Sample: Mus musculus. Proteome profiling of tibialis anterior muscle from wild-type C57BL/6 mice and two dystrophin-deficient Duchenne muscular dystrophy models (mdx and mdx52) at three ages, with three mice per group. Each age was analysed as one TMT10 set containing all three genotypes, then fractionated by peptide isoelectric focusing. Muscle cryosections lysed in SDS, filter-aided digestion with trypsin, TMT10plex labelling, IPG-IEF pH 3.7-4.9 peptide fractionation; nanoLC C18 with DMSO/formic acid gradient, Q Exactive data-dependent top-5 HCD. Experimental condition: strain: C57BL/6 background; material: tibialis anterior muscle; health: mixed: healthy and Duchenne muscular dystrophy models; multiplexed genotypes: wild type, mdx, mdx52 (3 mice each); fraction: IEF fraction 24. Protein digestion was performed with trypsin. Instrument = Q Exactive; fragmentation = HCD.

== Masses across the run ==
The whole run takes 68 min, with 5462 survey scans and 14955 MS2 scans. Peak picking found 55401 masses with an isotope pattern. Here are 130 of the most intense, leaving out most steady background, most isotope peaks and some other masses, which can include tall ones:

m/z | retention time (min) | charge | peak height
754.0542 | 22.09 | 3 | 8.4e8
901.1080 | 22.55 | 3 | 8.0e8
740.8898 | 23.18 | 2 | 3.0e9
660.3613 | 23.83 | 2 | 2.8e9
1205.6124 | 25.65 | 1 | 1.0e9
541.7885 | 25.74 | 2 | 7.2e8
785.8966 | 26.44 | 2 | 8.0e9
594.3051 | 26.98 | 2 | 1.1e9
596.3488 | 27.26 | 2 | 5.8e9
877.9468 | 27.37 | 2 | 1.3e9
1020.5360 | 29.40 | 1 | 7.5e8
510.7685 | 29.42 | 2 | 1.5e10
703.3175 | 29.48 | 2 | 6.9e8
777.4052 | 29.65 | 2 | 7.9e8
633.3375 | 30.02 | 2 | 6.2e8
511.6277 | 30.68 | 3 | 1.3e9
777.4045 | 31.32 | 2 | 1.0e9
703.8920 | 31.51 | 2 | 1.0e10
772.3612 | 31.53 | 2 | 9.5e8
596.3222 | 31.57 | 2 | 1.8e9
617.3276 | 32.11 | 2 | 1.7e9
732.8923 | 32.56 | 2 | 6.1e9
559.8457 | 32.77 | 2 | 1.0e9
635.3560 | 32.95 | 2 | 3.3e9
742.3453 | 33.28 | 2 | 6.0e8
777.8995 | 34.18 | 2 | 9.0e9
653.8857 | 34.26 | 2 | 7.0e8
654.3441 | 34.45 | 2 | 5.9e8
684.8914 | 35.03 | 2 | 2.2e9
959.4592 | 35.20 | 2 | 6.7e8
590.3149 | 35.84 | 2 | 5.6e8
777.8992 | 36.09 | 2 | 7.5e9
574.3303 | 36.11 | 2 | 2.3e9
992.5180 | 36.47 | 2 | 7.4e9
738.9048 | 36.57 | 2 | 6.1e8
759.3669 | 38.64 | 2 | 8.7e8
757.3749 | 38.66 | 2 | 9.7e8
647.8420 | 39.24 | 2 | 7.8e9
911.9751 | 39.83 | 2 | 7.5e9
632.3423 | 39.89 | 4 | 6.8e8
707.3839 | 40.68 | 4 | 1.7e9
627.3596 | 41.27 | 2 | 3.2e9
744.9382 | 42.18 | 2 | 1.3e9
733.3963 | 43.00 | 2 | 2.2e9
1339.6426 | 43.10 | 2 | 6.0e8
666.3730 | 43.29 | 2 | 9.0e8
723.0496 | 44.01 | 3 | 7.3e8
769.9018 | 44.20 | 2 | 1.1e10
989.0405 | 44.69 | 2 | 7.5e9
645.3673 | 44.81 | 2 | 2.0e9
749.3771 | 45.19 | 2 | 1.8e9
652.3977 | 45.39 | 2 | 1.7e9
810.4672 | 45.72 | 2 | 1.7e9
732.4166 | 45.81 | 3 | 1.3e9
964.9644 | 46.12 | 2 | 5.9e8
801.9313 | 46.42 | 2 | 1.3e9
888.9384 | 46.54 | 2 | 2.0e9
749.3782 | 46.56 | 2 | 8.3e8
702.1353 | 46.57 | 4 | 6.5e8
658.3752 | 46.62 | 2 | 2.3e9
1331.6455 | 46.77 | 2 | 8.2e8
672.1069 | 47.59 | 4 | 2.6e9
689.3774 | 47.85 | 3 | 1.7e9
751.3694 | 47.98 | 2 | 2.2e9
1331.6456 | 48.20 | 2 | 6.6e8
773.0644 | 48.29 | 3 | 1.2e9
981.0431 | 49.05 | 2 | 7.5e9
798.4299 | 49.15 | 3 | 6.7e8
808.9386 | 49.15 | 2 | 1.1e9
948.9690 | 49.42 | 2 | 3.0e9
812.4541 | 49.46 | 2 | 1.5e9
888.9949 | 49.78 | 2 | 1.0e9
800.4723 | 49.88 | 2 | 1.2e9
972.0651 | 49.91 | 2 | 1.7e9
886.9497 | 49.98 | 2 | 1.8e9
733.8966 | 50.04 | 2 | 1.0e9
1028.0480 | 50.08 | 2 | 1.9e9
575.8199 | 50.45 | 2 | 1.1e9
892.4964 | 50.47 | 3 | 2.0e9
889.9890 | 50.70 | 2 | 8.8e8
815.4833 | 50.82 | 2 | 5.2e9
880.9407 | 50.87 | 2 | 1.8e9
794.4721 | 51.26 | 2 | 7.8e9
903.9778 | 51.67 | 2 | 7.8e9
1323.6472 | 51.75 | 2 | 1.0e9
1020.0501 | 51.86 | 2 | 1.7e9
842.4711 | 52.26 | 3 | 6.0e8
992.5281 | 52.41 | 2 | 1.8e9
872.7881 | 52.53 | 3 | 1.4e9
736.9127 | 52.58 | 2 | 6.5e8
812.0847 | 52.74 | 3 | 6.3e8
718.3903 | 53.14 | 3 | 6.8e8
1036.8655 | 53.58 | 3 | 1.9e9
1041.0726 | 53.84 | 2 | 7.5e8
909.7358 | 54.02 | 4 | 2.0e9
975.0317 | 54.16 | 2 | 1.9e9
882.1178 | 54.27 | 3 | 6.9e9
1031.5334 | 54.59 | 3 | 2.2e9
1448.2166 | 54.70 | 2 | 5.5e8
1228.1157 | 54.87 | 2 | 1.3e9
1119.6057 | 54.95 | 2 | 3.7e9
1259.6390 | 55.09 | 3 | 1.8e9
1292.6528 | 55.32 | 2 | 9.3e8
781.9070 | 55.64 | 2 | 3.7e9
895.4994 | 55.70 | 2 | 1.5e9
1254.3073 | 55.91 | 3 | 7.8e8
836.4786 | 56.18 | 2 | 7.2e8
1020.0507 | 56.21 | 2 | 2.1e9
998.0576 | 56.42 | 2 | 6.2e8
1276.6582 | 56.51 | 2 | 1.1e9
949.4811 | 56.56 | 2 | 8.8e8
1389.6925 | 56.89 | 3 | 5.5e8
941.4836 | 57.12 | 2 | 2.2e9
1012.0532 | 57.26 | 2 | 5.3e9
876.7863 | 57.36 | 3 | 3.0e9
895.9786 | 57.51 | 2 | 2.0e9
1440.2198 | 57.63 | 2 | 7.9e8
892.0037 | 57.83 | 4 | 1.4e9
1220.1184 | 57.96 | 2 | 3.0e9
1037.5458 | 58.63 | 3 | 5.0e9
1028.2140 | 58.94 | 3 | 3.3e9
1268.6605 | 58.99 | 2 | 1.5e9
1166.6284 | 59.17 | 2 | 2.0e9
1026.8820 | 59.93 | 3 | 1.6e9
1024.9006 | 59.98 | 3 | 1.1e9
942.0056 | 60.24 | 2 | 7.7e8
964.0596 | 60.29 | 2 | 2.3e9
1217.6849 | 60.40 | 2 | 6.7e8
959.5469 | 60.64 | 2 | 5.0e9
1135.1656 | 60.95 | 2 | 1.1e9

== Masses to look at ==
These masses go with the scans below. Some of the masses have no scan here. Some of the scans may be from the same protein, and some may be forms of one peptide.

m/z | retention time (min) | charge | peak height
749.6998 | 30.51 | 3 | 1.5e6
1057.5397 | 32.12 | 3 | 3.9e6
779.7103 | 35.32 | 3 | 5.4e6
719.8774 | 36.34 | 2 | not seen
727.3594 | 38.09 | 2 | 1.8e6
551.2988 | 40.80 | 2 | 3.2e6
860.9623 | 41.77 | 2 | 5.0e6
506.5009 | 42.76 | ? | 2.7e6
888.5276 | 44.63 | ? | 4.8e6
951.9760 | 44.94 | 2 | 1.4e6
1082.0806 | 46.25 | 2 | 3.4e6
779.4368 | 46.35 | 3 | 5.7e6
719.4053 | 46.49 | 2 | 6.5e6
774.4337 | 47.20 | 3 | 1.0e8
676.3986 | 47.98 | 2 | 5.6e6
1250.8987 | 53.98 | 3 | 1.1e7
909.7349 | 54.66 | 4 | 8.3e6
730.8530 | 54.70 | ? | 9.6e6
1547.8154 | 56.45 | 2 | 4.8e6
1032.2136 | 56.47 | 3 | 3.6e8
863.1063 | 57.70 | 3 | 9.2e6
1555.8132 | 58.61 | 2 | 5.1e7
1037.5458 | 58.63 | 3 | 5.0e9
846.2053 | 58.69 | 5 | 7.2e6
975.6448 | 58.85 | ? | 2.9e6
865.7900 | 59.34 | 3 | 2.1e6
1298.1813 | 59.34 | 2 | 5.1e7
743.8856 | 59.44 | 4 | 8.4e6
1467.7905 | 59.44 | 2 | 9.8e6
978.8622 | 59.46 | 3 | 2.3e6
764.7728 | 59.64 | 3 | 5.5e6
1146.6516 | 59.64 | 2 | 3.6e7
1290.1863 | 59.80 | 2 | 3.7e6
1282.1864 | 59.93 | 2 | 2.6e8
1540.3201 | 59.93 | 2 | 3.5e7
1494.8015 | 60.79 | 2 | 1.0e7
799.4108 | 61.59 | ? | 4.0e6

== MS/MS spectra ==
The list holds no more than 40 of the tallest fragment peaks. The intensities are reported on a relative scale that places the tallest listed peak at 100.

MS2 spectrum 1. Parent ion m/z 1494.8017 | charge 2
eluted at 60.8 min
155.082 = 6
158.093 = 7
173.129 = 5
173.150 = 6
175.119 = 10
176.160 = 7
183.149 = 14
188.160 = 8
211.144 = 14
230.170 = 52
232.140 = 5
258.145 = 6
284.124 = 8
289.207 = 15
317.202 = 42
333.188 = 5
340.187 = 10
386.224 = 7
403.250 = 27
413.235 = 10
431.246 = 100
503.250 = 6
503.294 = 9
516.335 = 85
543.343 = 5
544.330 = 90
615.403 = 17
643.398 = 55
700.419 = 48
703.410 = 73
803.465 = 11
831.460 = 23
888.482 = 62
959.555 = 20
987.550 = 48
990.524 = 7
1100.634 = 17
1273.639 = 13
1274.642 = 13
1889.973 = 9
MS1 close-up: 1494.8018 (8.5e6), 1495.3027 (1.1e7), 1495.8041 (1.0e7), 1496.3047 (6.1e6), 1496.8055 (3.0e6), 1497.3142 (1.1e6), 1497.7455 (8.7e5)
Proposed peptide: (tmt)-SNLVGMGVIPLEYLPGETADSLGLTGR (confidence 0.99)
Source protein: Cytoplasmic aconitate hydratase (Aco1, P28271)
Fragment annotation: 431.246 b2, 544.330 b3, 516.335 a3, 703.410 y7, 888.482 b7, 643.398 b4, 230.170 intact tag, 987.550 b8, 700.419 b5, 317.202 b1, 403.250 a2, 831.460 b6, 959.555 a8, 615.403 a4, 1100.634 b9, 289.207 a1, 183.149 internal IP-CO, 211.144 internal IP, 1274.642 y13 13C, 1273.639 y13, 803.465 a6, 413.235 b2-H2O, 340.187 internal PLE, 175.119 y1, 503.294 y5, 284.124 internal PGE, 158.093 y1-NH3, 990.524 y10, 155.082 internal PG, 503.250 internal PLEY, 258.145 internal SLG, 333.188 y3, 232.140 y2

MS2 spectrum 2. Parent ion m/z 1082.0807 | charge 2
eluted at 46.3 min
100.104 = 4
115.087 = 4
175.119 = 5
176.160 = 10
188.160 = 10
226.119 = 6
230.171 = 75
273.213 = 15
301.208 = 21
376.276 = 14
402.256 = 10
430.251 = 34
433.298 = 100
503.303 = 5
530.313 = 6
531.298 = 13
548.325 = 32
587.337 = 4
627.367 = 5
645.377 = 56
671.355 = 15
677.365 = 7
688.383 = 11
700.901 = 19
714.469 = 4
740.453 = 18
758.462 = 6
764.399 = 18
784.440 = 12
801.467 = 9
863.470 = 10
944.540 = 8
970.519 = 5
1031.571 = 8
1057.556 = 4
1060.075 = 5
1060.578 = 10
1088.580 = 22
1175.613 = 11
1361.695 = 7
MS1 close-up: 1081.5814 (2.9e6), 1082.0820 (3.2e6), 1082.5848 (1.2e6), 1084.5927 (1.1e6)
Proposed peptide: (tmt)-AETRLWSPQVSEDGK(tmt) selected as M+2 (confidence 0.90)
Source protein: PDZ and LIM domain protein 3 (Pdlim3, O70209)
Fragment annotation: 433.298 y2, 230.171 intact tag, 430.251 b2, 548.325 y3, 1088.580 y8, 301.208 b1, 764.399 y5, 273.213 a1, 376.276 y1, 531.298 b3, 1175.613 y9, 402.256 a2, 863.470 y6, 677.365 y4, 1361.695 y10, 226.119 internal PQ, 530.313 y3-H2O, 503.303 a3

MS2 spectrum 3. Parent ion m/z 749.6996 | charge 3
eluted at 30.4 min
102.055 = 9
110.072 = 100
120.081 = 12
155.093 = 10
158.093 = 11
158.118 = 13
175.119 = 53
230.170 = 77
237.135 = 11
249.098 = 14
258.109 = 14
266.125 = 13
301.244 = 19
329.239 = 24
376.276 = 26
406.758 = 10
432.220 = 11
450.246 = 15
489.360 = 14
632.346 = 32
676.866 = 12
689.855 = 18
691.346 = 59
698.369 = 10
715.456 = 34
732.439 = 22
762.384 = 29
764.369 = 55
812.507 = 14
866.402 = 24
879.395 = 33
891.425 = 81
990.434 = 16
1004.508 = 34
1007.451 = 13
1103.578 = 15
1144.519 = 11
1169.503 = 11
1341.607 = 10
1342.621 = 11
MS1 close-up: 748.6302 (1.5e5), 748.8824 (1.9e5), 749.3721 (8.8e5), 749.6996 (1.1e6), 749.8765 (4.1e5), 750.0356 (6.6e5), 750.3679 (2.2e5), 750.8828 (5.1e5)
Proposed peptide: (tmt)-SSTADAELVHQN(deam)GQEFQR (confidence 0.99)
Source protein: E3 ubiquitin-protein ligase Praja-2 (Pja2, Q80U04)
Fragment annotation: 110.072 Imm-H, 891.425 b7, 230.170 intact tag, 691.346 b5, 764.369 y6, 175.119 y1, 1004.508 b8, 879.395 y7, 762.384 b6, 990.434 y8-NH3, 450.246 y3, 1103.578 b9, 258.109 internal QE, 266.125 internal HQ, 1007.451 y8, 120.081 Imm-F, 237.135 internal VH, 158.093 y1-NH3, 1144.519 y9, 102.055 Imm-E

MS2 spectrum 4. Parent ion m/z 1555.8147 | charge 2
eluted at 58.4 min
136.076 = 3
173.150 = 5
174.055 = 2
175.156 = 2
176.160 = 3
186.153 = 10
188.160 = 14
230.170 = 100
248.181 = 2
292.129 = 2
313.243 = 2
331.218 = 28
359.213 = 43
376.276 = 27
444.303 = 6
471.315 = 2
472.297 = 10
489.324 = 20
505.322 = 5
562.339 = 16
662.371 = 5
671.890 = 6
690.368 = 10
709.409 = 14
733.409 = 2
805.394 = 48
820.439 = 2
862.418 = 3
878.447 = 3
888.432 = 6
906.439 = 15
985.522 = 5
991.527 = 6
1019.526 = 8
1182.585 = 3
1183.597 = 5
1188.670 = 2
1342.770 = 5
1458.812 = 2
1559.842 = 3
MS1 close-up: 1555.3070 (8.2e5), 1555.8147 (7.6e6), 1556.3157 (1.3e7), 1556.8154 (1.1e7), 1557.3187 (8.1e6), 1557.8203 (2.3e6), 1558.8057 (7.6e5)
Proposed peptide: (tmt)-ELW(diox)DTLYQLETDK(tmt)FEFGEK(tmt) (confidence 0.90)
Source protein: Troponin T, fast skeletal muscle (Tnnt3, Q9QZ47)
Fragment annotation: 230.170 intact tag, 805.394 b4, 359.213 b1, 331.218 a1, 376.276 y1, 562.339 y3, 906.439 b5, 709.409 y4, 472.297 b2, 690.368 b3, 1019.526 b6, 444.303 a2, 991.527 a6, 888.432 b5-H2O, 1342.770 y7, 985.522 y6, 505.322 y2, 662.371 a3, 1182.585 b7, 878.447 a5, 136.076 Imm-Y, 292.129 internal YQ, 820.439 y5-H2O

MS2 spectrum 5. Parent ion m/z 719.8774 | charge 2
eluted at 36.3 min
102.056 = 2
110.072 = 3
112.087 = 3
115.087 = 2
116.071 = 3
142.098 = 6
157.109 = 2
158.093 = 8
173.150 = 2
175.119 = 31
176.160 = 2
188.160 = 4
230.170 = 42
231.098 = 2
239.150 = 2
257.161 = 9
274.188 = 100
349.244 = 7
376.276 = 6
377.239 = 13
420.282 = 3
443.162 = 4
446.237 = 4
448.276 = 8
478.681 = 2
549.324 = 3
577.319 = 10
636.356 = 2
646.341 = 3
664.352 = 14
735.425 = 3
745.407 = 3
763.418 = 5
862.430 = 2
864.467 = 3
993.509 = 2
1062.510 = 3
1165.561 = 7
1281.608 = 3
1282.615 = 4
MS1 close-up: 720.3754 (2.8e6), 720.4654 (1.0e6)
Proposed peptide: (tmt)-FAESVTEGDVR (confidence 0.90)
Source protein: Dihydrolipoyllysine-residue succinyltransferase component of 2-oxoglutarate dehydrogenase complex, mitochondrial (Dlst, Q9D2G2)
Fragment annotation: 274.188 y2, 230.170 intact tag, 175.119 y1, 664.352 b4, 377.239 b1, 577.319 b3, 257.161 y2-NH3, 158.093 y1-NH3, 448.276 b2, 1165.561 b9, 349.244 a1, 763.418 b5, 446.237 y4, 864.467 b6, 735.425 a5, 745.407 b5-H2O, 420.282 a2, 646.341 b4-H2O, 1062.510 y10, 549.324 a3, 112.087 Imm-R-NH3, 862.430 y8, 993.509 b7, 102.056 Imm-E, 231.098 internal TE, 157.109 y1-H2O, 636.356 a4

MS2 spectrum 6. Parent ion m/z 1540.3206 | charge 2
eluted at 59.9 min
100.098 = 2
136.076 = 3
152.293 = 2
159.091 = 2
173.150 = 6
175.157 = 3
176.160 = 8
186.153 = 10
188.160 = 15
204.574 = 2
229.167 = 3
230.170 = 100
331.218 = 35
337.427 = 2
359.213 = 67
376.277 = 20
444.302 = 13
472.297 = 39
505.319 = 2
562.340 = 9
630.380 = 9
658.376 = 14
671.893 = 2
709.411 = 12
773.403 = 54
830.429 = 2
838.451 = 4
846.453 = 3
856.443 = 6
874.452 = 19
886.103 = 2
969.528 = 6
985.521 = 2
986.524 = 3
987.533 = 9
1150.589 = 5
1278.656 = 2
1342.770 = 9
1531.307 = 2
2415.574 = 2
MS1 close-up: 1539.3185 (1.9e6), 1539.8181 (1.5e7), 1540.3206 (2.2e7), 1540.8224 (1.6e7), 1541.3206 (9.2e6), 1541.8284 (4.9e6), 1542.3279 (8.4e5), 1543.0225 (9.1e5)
Proposed peptide: (tmt)-ELWDTLYQLETDK(tmt)FEFGEK(tmt) selected as M+1 (confidence 0.99)
Source protein: Troponin T, fast skeletal muscle (Tnnt3, Q9QZ47)
Fragment annotation: 230.170 intact tag, 359.213 b1, 773.403 b4, 472.297 b2, 331.218 a1, 376.277 y1, 874.452 b5, 658.376 b3, 444.302 a2, 709.411 y4, 562.340 y3, 987.533 b6, 1342.770 y7, 630.380 a3, 969.528 b6-H2O, 856.443 b5-H2O, 1150.589 b7, 838.451 y5, 136.076 Imm-Y, 846.453 a5, 986.524 y6 13C, 1278.656 b8, 505.319 y2, 985.521 y6, 1531.307 precursor-NH3^2+, 159.091 Imm-W

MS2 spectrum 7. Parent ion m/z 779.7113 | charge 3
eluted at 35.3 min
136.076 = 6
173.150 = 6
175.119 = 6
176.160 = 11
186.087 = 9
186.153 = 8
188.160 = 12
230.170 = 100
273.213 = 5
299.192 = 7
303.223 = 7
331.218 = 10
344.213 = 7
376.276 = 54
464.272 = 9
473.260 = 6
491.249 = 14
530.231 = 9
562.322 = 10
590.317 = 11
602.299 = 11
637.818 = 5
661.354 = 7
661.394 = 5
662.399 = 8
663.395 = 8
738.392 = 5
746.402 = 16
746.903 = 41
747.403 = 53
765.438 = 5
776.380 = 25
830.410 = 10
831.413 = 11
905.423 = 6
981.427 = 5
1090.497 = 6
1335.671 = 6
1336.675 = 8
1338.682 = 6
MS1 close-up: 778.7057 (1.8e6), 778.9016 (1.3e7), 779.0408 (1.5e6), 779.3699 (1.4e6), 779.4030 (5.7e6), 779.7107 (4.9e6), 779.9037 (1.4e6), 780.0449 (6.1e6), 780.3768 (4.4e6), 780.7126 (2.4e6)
Proposed peptide: (tmt)-TC(cam)VADESAANC(cam)DK(tmt)SLHT (confidence 0.99)
Source protein: Albumin (Alb, P07724)
Fragment annotation: 230.170 intact tag, 776.380 b5, 491.249 b2, 602.299 y8^2+, 590.317 b3, 331.218 b1, 562.322 a3, 661.354 b4, 303.223 a1, 905.423 b6, 637.818 y9^2+

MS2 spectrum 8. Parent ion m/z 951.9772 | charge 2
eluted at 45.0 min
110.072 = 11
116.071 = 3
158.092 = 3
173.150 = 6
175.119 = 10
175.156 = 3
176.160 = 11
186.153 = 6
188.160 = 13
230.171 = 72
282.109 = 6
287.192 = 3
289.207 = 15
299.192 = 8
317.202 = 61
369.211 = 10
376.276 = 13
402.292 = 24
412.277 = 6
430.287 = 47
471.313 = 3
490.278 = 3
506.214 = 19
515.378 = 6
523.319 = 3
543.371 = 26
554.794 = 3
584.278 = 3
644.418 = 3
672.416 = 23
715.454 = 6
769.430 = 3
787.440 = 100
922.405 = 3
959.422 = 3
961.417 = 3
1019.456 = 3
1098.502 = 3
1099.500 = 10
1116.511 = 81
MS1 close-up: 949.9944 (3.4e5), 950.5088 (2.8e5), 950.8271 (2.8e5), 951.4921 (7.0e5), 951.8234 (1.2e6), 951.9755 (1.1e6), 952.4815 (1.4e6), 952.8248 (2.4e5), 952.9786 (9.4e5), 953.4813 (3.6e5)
Proposed peptide: (tmt)-SILEDPPSISEGC(cam)GGR (confidence 0.99)
Source protein: Integrator complex subunit 13 (IntS13, Q8QZV7)
Fragment annotation: 787.440 b5, 1116.511 y11, 230.171 intact tag, 317.202 b1, 430.287 b2, 543.371 b3, 402.292 a2, 672.416 b4, 506.214 y5, 289.207 a1, 175.119 y1, 412.277 b2-H2O, 515.378 a3, 644.418 a4, 922.405 y9, 158.092 y1-NH3, 1019.456 y10, 769.430 b5-H2O, 1098.502 y11-H2O

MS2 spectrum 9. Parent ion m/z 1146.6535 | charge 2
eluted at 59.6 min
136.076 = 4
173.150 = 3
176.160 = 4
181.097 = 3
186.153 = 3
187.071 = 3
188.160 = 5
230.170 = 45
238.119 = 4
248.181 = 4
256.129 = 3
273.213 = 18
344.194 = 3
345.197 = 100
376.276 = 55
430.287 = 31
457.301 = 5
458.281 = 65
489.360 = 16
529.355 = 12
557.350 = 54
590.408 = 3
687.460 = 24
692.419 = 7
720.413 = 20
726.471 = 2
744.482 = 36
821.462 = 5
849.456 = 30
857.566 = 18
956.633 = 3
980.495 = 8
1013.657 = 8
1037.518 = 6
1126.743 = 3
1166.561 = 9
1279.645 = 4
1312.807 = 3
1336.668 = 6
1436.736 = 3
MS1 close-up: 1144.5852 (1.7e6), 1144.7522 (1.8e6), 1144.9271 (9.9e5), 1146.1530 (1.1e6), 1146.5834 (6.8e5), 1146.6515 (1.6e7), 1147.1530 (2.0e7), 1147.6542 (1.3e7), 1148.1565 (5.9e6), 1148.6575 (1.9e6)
Proposed peptide: (tmt)-DIVYEMGELGVLGPTIK(tmt) (confidence 0.99)
Source protein: Glutaryl-CoA dehydrogenase, mitochondrial (Gcdh, Q60759)
Fragment annotation: 345.197 b1, 458.281 b2, 376.276 y1, 557.350 b3, 230.170 intact tag, 744.482 y5, 430.287 a2, 849.456 b5, 687.460 y4, 720.413 b4, 857.566 y6, 489.360 y2, 529.355 a3, 1166.561 b8, 980.495 b6, 1013.657 y8, 692.419 a4, 1037.518 b7, 1336.668 b10, 821.462 a5, 238.119 internal GPT-H2O, 136.076 Imm-Y, 1279.645 b9, 1126.743 y9, 590.408 y3, 187.071 internal GE, 956.633 y7, 1312.807 y11, 256.129 internal GPT, 726.471 y5-H2O

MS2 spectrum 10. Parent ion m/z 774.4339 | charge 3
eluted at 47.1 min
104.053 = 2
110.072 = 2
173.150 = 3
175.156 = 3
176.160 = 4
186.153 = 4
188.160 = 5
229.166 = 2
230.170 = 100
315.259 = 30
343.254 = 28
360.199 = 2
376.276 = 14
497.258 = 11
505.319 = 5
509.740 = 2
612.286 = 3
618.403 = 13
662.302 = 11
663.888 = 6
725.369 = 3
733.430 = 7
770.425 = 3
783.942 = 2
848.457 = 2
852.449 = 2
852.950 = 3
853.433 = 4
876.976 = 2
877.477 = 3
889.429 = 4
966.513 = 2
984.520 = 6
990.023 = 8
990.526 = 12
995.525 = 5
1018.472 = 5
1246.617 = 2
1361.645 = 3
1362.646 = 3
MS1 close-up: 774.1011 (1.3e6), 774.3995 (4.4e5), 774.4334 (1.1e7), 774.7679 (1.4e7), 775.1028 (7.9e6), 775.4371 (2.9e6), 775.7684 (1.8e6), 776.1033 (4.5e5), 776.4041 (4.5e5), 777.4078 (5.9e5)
Proposed peptide: (tmt)-IPEGEK(tmt)VDFDDIQ(deam)K(tmt) (confidence 0.99)
Source protein: Troponin T, fast skeletal muscle (Tnnt3, Q9QZ47)
Fragment annotation: 230.170 intact tag, 315.259 a1, 343.254 b1, 376.276 y1, 618.403 y3, 990.526 y13^2+ 13C, 990.023 y13^2+, 733.430 y4, 663.888 b8^2+, 995.525 y6, 505.319 y2, 877.477 y11^2+ 13C, 852.950 b11^2+ 13C, 770.425 internal PEGEK(tmt), 876.976 y11^2+, 852.449 b11^2+, 783.942 y9^2+, 848.457 y5

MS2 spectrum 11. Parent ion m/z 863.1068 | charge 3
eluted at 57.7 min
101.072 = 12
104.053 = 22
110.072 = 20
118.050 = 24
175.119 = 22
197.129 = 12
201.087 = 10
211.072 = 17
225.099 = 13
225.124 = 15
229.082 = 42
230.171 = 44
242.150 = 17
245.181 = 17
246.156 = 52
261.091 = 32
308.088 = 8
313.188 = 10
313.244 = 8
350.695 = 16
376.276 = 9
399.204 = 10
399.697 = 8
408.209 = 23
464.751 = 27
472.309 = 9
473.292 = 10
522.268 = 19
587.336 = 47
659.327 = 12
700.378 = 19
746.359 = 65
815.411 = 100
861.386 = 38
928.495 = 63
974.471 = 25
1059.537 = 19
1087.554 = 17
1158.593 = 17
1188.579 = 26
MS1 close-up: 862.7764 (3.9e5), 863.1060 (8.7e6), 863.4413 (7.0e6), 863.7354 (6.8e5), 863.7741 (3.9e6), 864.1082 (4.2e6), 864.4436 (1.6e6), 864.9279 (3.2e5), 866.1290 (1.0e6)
Proposed peptide: (tmt)-QNK(succ)DLMELQALIDSHFEAR (confidence 0.90)
Source protein: Troponin T, fast skeletal muscle (Tnnt3, Q9QZ47)
Fragment annotation: 815.411 b4, 746.359 y6, 928.495 b5, 246.156 y2, 230.171 intact tag, 861.386 y7, 261.091 internal ME, 464.751 b5^2+, 1188.579 b7, 974.471 y8, 408.209 b4^2+, 104.053 Imm-M, 175.119 y1, 110.072 Imm-H, 522.268 y4, 1059.537 b6, 700.378 b3, 1087.554 y9, 1158.593 y10, 242.150 internal LQ, 350.695 b3^2+, 225.099 internal SH, 659.327 y5, 101.072 Imm-Q, 313.188 internal LQA, 201.087 internal EA, 399.204 b4-H2O^2+, 399.697 b4-NH3^2+

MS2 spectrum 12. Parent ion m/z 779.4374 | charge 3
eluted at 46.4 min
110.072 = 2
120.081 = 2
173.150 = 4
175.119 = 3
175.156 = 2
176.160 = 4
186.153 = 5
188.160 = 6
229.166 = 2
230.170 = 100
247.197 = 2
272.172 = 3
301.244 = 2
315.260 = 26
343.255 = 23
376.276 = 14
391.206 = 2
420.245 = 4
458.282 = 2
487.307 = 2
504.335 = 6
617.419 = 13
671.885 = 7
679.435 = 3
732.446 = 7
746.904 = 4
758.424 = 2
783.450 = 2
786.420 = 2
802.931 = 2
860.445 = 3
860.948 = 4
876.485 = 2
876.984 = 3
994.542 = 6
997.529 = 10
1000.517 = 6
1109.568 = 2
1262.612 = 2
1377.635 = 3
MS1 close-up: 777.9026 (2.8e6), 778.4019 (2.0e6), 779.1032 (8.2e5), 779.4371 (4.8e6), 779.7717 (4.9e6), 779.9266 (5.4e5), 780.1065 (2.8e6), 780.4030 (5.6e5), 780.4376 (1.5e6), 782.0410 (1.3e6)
Against scan 10, the neutral mass is about 15.01 Da heavier. The peaks in common include scan 10's b1 and y1. Moved by the same mass, divided by the ion's charge: that scan's y13^2+ to 997.529.
Proposed peptide: (tmt)-IP(ox)EGEK(tmt)VDFDDIQK(tmt) (confidence 0.70)
Source protein: Troponin T, fast skeletal muscle (Tnnt3, Q9QZ47), if the peptide is right
Fragment annotation: 230.170 intact tag, 315.260 a1, 343.255 b1, 376.276 y1, 617.419 y3, 997.529 y13^2+, 732.446 y4, 671.885 b8^2+, 504.335 y2, 994.542 y6, 860.948 b11^2+ 13C, 860.445 b11^2+, 876.984 y11^2+ 13C, 120.081 Imm-F, 1109.568 y7, 786.420 internal P(ox)EGEK(tmt), 876.485 y11^2+, 487.307 y2-NH3, 783.450 y9^2+, 802.931 b10^2+

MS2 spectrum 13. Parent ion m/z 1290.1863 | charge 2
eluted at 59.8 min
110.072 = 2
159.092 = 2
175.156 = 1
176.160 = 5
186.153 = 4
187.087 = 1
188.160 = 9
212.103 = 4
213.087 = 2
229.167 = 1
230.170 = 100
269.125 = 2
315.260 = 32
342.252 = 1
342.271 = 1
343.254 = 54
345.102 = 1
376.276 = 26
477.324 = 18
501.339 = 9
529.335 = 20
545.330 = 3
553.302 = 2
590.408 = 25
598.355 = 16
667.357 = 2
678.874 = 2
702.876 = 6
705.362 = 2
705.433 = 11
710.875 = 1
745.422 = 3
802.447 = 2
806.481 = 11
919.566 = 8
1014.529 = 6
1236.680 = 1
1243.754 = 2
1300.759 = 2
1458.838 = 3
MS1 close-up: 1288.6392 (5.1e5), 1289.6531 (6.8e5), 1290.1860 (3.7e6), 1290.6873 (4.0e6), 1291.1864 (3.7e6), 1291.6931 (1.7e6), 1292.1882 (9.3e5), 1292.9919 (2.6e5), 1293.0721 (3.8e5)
Proposed peptide: (tmt)-IW(ox)C(cam)FGPDGTGPNILTDITK(tmt) (confidence 0.70)
Source protein: Elongation factor 2 (Eef2, P58252), if the peptide is right
Fragment annotation: 230.170 intact tag, 343.254 b1, 315.260 a1, 376.276 y1, 590.408 y3, 477.324 y2, 806.481 y5, 705.433 y4, 919.566 y6, 212.103 internal PN, 545.330 b2, 1458.838 y12, 1243.754 y9, 1300.759 y10, 213.087 internal PD, 269.125 internal GPN, 705.362 b3, 159.092 Imm-W

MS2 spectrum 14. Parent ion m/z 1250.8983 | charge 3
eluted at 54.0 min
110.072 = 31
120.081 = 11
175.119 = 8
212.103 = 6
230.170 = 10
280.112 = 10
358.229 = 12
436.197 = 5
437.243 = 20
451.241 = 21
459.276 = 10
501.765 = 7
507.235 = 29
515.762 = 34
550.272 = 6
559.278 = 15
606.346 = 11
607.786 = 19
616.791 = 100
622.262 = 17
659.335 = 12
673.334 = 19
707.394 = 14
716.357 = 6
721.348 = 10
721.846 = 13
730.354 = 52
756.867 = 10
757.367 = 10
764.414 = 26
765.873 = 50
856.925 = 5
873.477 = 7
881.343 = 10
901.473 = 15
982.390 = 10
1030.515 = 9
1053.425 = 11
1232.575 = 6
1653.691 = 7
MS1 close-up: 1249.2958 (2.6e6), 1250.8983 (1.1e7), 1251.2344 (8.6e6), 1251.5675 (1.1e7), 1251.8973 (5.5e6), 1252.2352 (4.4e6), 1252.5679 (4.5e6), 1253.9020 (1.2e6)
Proposed peptide: (tmt)-QTFTGHESDINAIC(cam)FFPNGNAFATGSDDATC(cam)R (confidence 0.99)
Source protein: Guanine nucleotide-binding protein G(I)/G(S)/G(T) subunit beta-1 (Gnb1, P62874)
Fragment annotation: 616.791 b9^2+, 730.354 b11^2+, 765.873 b12^2+, 515.762 b7^2+, 110.072 Imm-H, 507.235 y4, 764.414 b5, 451.241 b6^2+, 607.786 b9-H2O^2+, 673.334 b10^2+, 622.262 y5, 559.278 b8^2+, 901.473 b6, 707.394 b4, 721.846 b11-NH3^2+, 358.229 b1, 1053.425 y10, 606.346 b3, 120.081 Imm-F, 230.170 intact tag, 757.367 b12-NH3^2+, 721.348 b11-H2O^2+, 982.390 y9, 756.867 b12-H2O^2+, 459.276 b2, 881.343 y8, 1030.515 b7, 175.119 y1, 873.477 a6, 1653.691 y16, 1232.575 b9, 550.272 b8-H2O^2+, 212.103 internal PN, 436.197 y3

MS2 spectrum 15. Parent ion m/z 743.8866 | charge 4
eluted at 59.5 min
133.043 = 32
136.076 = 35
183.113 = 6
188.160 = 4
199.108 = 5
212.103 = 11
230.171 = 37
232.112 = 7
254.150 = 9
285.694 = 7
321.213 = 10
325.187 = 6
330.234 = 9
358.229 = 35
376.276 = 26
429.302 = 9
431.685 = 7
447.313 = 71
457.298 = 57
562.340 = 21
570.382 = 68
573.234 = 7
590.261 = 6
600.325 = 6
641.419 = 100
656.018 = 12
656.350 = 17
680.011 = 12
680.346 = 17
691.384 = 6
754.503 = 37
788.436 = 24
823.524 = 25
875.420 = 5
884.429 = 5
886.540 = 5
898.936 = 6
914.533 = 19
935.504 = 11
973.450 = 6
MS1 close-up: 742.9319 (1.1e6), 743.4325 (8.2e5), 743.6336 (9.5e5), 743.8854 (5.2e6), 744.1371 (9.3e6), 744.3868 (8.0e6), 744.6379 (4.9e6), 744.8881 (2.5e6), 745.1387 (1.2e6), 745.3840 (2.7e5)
Proposed peptide: (tmt)-QVLALC(cam)VYPNLLSSPDFPEDAK(tmt) with a calcium ion in place of two protons (+37.947 Da) (unlocalised) (confidence 0.90)
Source protein: Alanine aminotransferase 1 (Gpt, Q8QZR5)
Fragment annotation: 641.419 b4, 447.313 y2, 570.382 b3, 457.298 b2, 754.503 b5, 230.171 intact tag, 136.076 Imm-Y, 358.229 b1, 133.043 Imm-C(cam), 376.276 y1, 788.436 y5, 562.340 y3, 914.533 b6, 212.103 internal PN, 935.504 y6, 330.234 a1, 429.302 a2, 325.187 internal PNL, 898.936 y14^2+, 691.384 y4, 886.540 a6

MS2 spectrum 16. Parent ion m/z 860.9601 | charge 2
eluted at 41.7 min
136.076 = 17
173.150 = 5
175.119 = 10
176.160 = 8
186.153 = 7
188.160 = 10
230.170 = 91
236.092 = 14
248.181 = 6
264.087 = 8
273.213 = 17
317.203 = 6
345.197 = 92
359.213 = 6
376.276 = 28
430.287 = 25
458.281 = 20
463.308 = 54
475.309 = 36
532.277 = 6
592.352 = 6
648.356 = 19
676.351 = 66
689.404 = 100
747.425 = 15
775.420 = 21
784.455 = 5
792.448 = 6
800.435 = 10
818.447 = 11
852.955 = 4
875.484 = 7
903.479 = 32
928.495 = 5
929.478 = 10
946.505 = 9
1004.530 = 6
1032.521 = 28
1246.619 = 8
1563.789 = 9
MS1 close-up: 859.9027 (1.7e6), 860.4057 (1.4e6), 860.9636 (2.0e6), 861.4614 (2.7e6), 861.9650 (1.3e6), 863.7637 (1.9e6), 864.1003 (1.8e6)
Proposed peptide: (tmt)-DIW(diox)VQEPESK(tmt) (confidence 0.90)
Source protein: Amine oxidase [flavin-containing] A (Maoa, Q64133)
Fragment annotation: 689.404 y4, 345.197 b1, 230.170 intact tag, 676.351 b3, 463.308 y2, 903.479 b5, 1032.521 b6, 376.276 y1, 430.287 a2, 775.420 b4, 458.281 b2, 648.356 a3, 747.425 a4, 818.447 y5, 800.435 y5-H2O, 929.478 y6-NH3, 946.505 y6, 1246.619 y8-NH3, 875.484 a5, 1004.530 a6, 592.352 y3, 317.203 a1, 928.495 y6-H2O

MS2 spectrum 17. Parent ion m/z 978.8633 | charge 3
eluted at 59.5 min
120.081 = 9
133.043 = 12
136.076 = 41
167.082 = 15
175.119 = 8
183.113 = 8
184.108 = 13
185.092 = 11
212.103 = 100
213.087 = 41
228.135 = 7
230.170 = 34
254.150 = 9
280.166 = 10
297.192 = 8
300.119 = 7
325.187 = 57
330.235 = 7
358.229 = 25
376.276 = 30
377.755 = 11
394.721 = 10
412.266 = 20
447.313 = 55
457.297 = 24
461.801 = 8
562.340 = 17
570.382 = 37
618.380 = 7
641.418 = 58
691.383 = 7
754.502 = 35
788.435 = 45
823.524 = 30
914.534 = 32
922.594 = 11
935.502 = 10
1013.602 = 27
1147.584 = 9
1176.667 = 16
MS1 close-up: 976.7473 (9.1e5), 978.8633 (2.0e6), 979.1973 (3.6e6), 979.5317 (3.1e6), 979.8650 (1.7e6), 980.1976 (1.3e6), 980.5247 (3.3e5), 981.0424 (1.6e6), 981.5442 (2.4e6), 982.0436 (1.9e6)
Relative to scan 15, this peptide measures about 37.95 Da lighter. The peaks in common include that scan's b5, b6, y1, y2, y3, y4, y5 and y6.
Proposed peptide: (tmt)-QVLALC(cam)VYPNLLSSPDFPEDAK(tmt) (confidence 0.99)
Source protein: Alanine aminotransferase 1 (Gpt, Q8QZR5)
Fragment annotation: 212.103 internal PN, 641.418 b4, 325.187 internal PNL, 447.313 y2, 788.435 y5, 136.076 Imm-Y, 213.087 internal PD, 570.382 b3, 754.502 b5, 230.170 intact tag, 914.534 b6, 376.276 y1, 1013.602 b7, 358.229 b1, 457.297 b2, 562.340 y3, 1176.667 b8, 167.082 internal SP-H2O, 184.108 internal PN-CO, 133.043 Imm-C(cam), 185.092 internal SP, 394.721 y5^2+, 935.502 y6, 1147.584 y8, 120.081 Imm-F, 691.383 y4, 228.135 internal NL, 300.119 internal SPD, 330.235 a1

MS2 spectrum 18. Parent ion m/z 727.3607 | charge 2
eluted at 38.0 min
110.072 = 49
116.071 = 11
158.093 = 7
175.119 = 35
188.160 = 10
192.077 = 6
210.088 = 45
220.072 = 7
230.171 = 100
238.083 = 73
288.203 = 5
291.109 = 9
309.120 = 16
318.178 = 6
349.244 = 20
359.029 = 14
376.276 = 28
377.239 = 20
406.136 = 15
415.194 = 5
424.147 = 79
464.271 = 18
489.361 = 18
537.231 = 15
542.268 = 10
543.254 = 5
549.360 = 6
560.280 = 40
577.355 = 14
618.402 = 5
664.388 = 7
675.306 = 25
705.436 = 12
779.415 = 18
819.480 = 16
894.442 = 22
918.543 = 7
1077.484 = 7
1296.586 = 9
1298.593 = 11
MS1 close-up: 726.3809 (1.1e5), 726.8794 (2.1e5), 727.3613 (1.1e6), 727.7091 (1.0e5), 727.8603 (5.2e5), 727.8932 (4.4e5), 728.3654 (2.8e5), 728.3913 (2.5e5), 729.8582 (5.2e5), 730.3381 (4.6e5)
Proposed peptide: (tmt)-FSLSDDQQER (confidence 0.99)
Source protein: Ankyrin repeat domain-containing protein 11 (Ankrd11, E9Q4F7)
Fragment annotation: 230.171 intact tag, 560.280 y4, 175.119 y1, 675.306 y5, 894.442 b6, 377.239 b1, 349.244 a1, 464.271 b2, 779.415 b5, 577.355 b3, 542.268 y4-H2O, 664.388 b4, 1077.484 y9, 158.093 y1-NH3, 549.360 a3, 543.254 y4-NH3, 415.194 y3-NH3

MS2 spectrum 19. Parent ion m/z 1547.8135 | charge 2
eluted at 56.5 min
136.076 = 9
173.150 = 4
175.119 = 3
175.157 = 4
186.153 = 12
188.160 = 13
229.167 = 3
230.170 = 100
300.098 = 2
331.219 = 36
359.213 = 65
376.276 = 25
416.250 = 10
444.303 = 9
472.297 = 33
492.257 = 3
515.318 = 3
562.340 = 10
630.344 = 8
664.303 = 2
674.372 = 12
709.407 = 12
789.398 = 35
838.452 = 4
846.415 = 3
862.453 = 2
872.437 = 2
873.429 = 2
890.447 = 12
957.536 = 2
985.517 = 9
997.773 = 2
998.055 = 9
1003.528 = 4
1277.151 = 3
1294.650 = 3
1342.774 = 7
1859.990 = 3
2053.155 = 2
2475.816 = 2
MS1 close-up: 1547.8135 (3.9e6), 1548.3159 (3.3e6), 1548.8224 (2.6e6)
Against scan 4, the neutral mass is about 16.00 Da lighter. Shared peaks include scan 4's b1, b2, y1, y3, y4, y6 and y7. Shifted by that mass: scan 4's b3 to 674.372, b4 to 789.398, b5 to 890.447, b6 to 1003.528.
Proposed peptide: (tmt)-ELW(ox)DTLYQLETDK(tmt)FEFGEK(tmt) (confidence 0.90)
Source protein: Troponin T, fast skeletal muscle (Tnnt3, Q9QZ47)
Fragment annotation: 230.170 intact tag, 359.213 b1, 331.219 a1, 789.398 b4, 472.297 b2, 376.276 y1, 890.447 b5, 674.372 b3, 709.407 y4, 562.340 y3, 444.303 a2, 985.517 y6, 136.076 Imm-Y, 1342.774 y7, 838.452 y5, 1003.528 b6, 1294.650 b8, 872.437 b5-H2O, 862.453 a5

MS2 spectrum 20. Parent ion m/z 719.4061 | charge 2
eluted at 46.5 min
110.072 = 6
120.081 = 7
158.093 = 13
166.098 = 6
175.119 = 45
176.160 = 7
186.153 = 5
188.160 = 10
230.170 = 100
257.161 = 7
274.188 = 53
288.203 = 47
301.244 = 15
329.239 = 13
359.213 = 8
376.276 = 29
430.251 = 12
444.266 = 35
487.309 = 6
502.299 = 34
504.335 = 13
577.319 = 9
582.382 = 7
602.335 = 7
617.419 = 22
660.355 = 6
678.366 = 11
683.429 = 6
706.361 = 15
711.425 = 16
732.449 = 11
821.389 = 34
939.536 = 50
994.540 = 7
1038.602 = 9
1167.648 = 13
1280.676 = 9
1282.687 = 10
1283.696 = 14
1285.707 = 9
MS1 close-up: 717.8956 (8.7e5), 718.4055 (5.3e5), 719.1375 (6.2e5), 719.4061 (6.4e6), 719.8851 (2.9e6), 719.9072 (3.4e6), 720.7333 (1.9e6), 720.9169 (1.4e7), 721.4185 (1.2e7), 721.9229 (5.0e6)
Proposed peptide: (tmt)-VDFDDIQK(tmt) (confidence 0.99)
Source protein: Troponin T, fast skeletal muscle (Tnnt3, Q9QZ47)
Fragment annotation: 230.170 intact tag, 444.266 b2, 821.389 b5, 376.276 y1, 617.419 y3, 301.244 a1, 706.361 b4, 329.239 b1, 504.335 y2, 732.449 y4, 678.366 a4, 994.540 y6, 120.081 Imm-F, 487.309 y2-NH3

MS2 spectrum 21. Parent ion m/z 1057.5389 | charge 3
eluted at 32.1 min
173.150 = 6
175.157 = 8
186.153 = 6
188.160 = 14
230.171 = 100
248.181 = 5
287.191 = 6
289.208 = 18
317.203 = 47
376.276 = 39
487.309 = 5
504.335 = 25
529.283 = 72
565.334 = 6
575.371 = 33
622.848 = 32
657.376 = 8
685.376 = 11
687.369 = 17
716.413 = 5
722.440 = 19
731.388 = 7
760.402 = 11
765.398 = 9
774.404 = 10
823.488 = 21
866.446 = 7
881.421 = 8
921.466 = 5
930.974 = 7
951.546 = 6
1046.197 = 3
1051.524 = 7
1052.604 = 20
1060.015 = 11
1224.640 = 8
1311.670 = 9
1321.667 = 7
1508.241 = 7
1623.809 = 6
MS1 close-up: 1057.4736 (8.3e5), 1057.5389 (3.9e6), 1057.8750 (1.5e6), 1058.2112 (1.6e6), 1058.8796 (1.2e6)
Proposed peptide: (tmt)-SPDGVSK(tmt)DESSPSQSGDTQTFAQK(tmt) (confidence 0.99)
Source protein: Golgin subfamily A member 4 (Golga4, Q91VW5)
Fragment annotation: 230.171 intact tag, 529.283 b3, 317.203 b1, 376.276 y1, 575.371 y3, 622.848 b8^2+, 504.335 y2, 823.488 y5, 1052.604 y7, 722.440 y4, 289.208 a1, 687.369 b9^2+, 1060.015 b17^2+, 685.376 b5, 774.404 b11^2+, 765.398 b11-H2O^2+, 1311.670 y10, 1224.640 y9, 657.376 a5, 866.446 b13^2+, 1321.667 y21^2+, 1623.809 y13, 565.334 b7^2+, 951.546 y6, 487.309 y2-NH3, 921.466 b14-H2O^2+

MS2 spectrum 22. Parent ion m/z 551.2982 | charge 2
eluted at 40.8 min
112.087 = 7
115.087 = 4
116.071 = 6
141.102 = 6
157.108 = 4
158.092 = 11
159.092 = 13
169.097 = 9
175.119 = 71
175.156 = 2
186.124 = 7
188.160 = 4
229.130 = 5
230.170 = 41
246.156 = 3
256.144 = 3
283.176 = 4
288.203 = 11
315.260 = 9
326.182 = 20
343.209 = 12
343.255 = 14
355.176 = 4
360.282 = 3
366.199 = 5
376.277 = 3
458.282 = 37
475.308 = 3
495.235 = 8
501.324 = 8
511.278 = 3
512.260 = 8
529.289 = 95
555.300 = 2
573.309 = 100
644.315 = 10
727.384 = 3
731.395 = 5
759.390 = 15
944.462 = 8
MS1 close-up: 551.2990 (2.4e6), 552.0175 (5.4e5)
Proposed peptide: (tmt)-LDDWPAR (confidence 0.99)
Source protein: Interferon-induced protein with tetratricopeptide repeats 2 (Ifit2, Q64112)
Fragment annotation: 573.309 b3, 529.289 y4, 175.119 y1, 230.170 intact tag, 458.282 b2, 326.182 y3-NH3, 759.390 b4, 343.255 b1, 159.092 Imm-W, 343.209 y3, 158.092 y1-NH3, 644.315 y5, 315.260 a1, 169.097 internal PA, 512.260 y4-NH3, 112.087 Imm-R-NH3, 141.102 internal PA-CO, 229.130 y2-NH3, 731.395 a4, 157.108 y1-H2O, 355.176 internal WPA, 511.278 y4-H2O, 246.156 y2, 555.300 b3-H2O

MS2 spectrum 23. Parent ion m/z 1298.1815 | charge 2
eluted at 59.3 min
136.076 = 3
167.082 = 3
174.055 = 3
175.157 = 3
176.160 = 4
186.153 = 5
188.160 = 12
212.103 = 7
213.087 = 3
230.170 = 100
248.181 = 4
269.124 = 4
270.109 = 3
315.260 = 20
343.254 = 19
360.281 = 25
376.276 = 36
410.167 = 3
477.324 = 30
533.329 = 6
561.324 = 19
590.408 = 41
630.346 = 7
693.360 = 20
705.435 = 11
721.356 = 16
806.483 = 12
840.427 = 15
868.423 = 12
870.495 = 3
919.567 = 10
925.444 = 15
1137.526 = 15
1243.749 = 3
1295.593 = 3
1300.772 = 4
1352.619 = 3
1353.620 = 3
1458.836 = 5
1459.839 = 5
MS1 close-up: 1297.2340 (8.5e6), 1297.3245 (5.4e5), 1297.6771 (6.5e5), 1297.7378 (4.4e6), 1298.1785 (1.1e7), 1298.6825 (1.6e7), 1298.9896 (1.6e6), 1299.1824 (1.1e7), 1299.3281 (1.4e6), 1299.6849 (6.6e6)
Proposed peptide: (tmt)-IW(diox)C(cam)FGPDGTGPNILTDITK(tmt) (confidence 0.90)
Source protein: Elongation factor 2 (Eef2, P58252)
Fragment annotation: 230.170 intact tag, 590.408 y3, 376.276 y1, 477.324 y2, 693.360 a3, 315.260 a1, 561.324 b2, 343.254 b1, 721.356 b3, 1137.526 b7, 840.427 a4, 925.444 b5, 868.423 b4, 806.483 y5, 705.435 y4, 919.567 y6, 212.103 internal PN, 533.329 a2, 1459.839 y12 13C, 1458.836 y12, 1300.772 y10, 269.124 internal GPN, 213.087 internal PD, 1295.593 b9, 1243.749 y9, 1353.620 b10 13C, 270.109 internal GPD, 1352.619 b10

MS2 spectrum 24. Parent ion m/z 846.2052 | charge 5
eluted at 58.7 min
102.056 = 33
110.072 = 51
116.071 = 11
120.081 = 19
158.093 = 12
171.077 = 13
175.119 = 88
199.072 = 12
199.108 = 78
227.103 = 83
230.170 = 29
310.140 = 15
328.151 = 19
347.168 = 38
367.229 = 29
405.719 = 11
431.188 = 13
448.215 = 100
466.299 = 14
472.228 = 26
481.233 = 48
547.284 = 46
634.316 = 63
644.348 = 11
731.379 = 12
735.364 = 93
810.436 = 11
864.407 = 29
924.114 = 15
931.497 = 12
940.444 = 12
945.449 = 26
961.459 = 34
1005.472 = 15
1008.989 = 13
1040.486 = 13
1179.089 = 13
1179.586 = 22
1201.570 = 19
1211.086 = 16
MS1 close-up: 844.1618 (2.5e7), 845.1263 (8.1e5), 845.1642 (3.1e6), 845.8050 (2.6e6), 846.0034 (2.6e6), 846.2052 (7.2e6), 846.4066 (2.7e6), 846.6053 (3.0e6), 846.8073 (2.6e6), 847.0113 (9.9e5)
Proposed peptide: (tmt)-HVGSAEFEDM(ox)RDFLEALLDHFEITSEPETSVTGDR selected as M+2 (confidence 0.90)
Source protein: Collagen alpha-6(VI) chain (Col6a6, Q8C6K9)
Fragment annotation: 448.215 y4, 735.364 y7, 175.119 y1, 227.103 internal EP, 199.108 internal EP-CO, 634.316 y6, 110.072 Imm-H, 481.233 y9^2+, 547.284 y5, 347.168 y3, 961.459 y9, 102.056 Imm-E, 864.407 y8, 367.229 b1, 230.170 intact tag, 472.228 y9-H2O^2+, 945.449 b22^3+, 328.151 internal PET, 120.081 Imm-F, 1201.570 b9, 1211.086 b19^2+, 310.140 internal PET-H2O, 466.299 b2, 431.188 y4-NH3, 1040.486 b16^2+, 158.093 y1-NH3, 940.444 b14^2+, 405.719 b6^2+, 810.436 b6

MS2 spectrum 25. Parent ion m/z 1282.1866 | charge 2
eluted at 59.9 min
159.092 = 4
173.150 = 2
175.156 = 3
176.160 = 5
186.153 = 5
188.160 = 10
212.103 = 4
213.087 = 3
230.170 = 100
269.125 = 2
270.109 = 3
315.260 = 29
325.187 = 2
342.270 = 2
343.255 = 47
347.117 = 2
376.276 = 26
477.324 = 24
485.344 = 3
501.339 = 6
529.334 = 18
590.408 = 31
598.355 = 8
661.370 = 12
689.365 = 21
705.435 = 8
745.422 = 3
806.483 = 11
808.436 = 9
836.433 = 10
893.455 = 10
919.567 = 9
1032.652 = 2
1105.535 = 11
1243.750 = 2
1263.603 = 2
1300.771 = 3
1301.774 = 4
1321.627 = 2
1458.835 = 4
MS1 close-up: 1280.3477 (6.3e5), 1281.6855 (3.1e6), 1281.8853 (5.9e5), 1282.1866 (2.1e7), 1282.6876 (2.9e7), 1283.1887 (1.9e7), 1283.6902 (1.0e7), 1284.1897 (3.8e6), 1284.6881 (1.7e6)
Compared with scan 23, this peptide measures about 31.99 Da lighter. Recurring here: that scan's y2, y3, y4, y5, y6, y9, y10 and y12. Shifted by that mass: that scan's b2 to 529.334, b3 to 689.365, b4 to 836.433, b5 to 893.455, b7 to 1105.535.
Proposed peptide: (tmt)-IWC(cam)FGPDGTGPNILTDITK(tmt) (confidence 0.99)
Source protein: Elongation factor 2 (Eef2, P58252)
Fragment annotation: 230.170 intact tag, 343.255 b1, 590.408 y3, 315.260 a1, 376.276 y1, 477.324 y2, 689.365 b3, 529.334 b2, 661.370 a3, 806.483 y5, 1105.535 b7, 893.455 b5, 836.433 b4, 808.436 a4, 919.567 y6, 705.435 y4, 501.339 a2, 159.092 Imm-W, 212.103 internal PN, 1458.835 y12, 1301.774 y10 13C, 1300.771 y10, 213.087 internal PD, 270.109 internal GPD, 347.117 internal WC(cam), 1263.603 b9, 269.125 internal GPN, 1243.750 y9, 1032.652 y7, 325.187 internal PNI

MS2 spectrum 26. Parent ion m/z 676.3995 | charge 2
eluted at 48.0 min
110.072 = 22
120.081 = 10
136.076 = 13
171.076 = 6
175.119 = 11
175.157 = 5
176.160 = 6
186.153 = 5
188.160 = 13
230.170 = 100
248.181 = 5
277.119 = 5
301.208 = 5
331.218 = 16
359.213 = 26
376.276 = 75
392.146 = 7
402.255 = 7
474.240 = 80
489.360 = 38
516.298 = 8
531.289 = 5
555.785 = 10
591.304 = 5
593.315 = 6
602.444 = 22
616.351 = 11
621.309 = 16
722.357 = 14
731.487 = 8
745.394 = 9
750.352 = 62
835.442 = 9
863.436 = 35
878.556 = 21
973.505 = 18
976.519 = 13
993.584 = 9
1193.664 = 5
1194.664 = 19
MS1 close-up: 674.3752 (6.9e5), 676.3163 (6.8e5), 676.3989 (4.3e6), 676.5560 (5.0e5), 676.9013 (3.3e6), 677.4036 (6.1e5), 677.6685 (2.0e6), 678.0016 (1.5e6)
Proposed peptide: (tmt)-EDFEILK(tmt) (confidence 0.50) / (tmt)-EDFEIIK(tmt) (confidence 0.50)
The sequence fits with Ile and with Leu.
Source protein: Serine/threonine-protein kinase MRCK alpha (Cdc42bpa, Q3UU96) (or a close relative)
Fragment annotation (first sequence): 230.170 intact tag, 474.240 b2, 376.276 y1, 750.352 b4, 489.360 y2, 863.436 b5, 359.213 b1, 602.444 y3, 878.556 y5, 331.218 a1, 621.309 b3, 722.357 a4, 976.519 b6, 120.081 Imm-F, 835.442 a5, 993.584 y6, 731.487 y4, 392.146 internal DFE, 593.315 a3, 277.119 internal FE

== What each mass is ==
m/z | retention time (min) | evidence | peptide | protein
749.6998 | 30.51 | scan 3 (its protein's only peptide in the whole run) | (tmt)-SSTADAELVHQN(deam)GQEFQR | Pja2 (rests on one peptide)
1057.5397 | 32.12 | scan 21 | (tmt)-SPDGVSK(tmt)DESSPSQSGDTQTFAQK(tmt) | Golga4
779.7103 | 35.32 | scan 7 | (tmt)-TC(cam)VADESAANC(cam)DK(tmt)SLHT | Alb
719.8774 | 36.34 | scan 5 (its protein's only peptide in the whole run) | (tmt)-FAESVTEGDVR | Dlst (rests on one peptide)
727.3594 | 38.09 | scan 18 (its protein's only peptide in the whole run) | (tmt)-FSLSDDQQER | Ankrd11 (rests on one peptide)
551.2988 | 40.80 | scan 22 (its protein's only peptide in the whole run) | (tmt)-LDDWPAR | Ifit2 (rests on one peptide)
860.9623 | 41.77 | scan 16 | (tmt)-DIW(diox)VQEPESK(tmt) | Maoa
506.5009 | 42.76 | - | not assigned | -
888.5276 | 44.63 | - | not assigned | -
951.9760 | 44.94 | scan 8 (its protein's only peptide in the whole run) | (tmt)-SILEDPPSISEGC(cam)GGR | IntS13 (rests on one peptide)
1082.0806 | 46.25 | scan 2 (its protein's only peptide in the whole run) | (tmt)-AETRLWSPQVSEDGK(tmt) selected as M+2 | Pdlim3 (rests on one peptide)
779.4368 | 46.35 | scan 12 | (tmt)-IP(ox)EGEK(tmt)VDFDDIQK(tmt) (uncertain) | Tnnt3, if the peptide is right
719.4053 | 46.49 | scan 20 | (tmt)-VDFDDIQK(tmt) | Tnnt3
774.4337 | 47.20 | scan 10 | (tmt)-IPEGEK(tmt)VDFDDIQ(deam)K(tmt) | Tnnt3
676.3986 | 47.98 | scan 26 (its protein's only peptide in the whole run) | (tmt)-EDFEILK(tmt) (I or L uncertain) | Cdc42bpa (or a close relative) (rests on one peptide)
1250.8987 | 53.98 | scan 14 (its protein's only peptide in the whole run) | (tmt)-QTFTGHESDINAIC(cam)FFPNGNAFATGSDDATC(cam)R | Gnb1 (rests on one peptide)
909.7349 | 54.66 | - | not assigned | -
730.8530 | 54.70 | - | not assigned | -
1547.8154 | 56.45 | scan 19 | (tmt)-ELW(ox)DTLYQLETDK(tmt)FEFGEK(tmt) | Tnnt3
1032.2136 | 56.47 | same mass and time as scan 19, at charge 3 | (tmt)-ELW(ox)DTLYQLETDK(tmt)FEFGEK(tmt) | Tnnt3
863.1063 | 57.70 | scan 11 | (tmt)-QNK(succ)DLMELQALIDSHFEAR | Tnnt3
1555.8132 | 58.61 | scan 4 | (tmt)-ELW(diox)DTLYQLETDK(tmt)FEFGEK(tmt) | Tnnt3
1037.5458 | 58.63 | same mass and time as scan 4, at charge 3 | (tmt)-ELW(diox)DTLYQLETDK(tmt)FEFGEK(tmt) | Tnnt3
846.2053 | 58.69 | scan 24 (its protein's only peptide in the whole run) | (tmt)-HVGSAEFEDM(ox)RDFLEALLDHFEITSEPETSVTGDR selected as M+2 | Col6a6 (rests on one peptide)
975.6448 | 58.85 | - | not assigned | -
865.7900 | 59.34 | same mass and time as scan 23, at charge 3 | (tmt)-IW(diox)C(cam)FGPDGTGPNILTDITK(tmt) | Eef2
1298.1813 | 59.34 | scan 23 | (tmt)-IW(diox)C(cam)FGPDGTGPNILTDITK(tmt) | Eef2
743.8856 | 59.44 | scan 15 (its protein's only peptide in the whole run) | (tmt)-QVLALC(cam)VYPNLLSSPDFPEDAK(tmt) plus a calcium ion in place of two protons (+37.947 Da), site not determined | Gpt (rests on one peptide)
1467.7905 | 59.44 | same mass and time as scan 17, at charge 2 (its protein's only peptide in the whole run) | (tmt)-QVLALC(cam)VYPNLLSSPDFPEDAK(tmt) | Gpt (rests on one peptide)
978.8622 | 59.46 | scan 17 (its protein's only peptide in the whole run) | (tmt)-QVLALC(cam)VYPNLLSSPDFPEDAK(tmt) | Gpt (rests on one peptide)
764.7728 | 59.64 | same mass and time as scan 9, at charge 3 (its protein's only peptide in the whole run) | (tmt)-DIVYEMGELGVLGPTIK(tmt) | Gcdh (rests on one peptide)
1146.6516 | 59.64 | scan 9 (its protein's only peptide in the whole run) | (tmt)-DIVYEMGELGVLGPTIK(tmt) | Gcdh (rests on one peptide)
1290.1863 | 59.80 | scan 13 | (tmt)-IW(ox)C(cam)FGPDGTGPNILTDITK(tmt) (uncertain) | Eef2, if the peptide is right
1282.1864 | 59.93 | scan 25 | (tmt)-IWC(cam)FGPDGTGPNILTDITK(tmt) | Eef2
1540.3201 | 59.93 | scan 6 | (tmt)-ELWDTLYQLETDK(tmt)FEFGEK(tmt) selected as M+1 | Tnnt3
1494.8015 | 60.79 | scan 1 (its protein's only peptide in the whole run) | (tmt)-SNLVGMGVIPLEYLPGETADSLGLTGR | Aco1 (rests on one peptide)
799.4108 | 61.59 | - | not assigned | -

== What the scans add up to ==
- Scans 4, 6, 10, 11, 19 and 20: 4 peptides of Troponin T, fast skeletal muscle (Tnnt3, Q9QZ47). These scans cover residues 62-75, 78-96 and 216-234 of its 272 residues. Scan 12 may belong here too.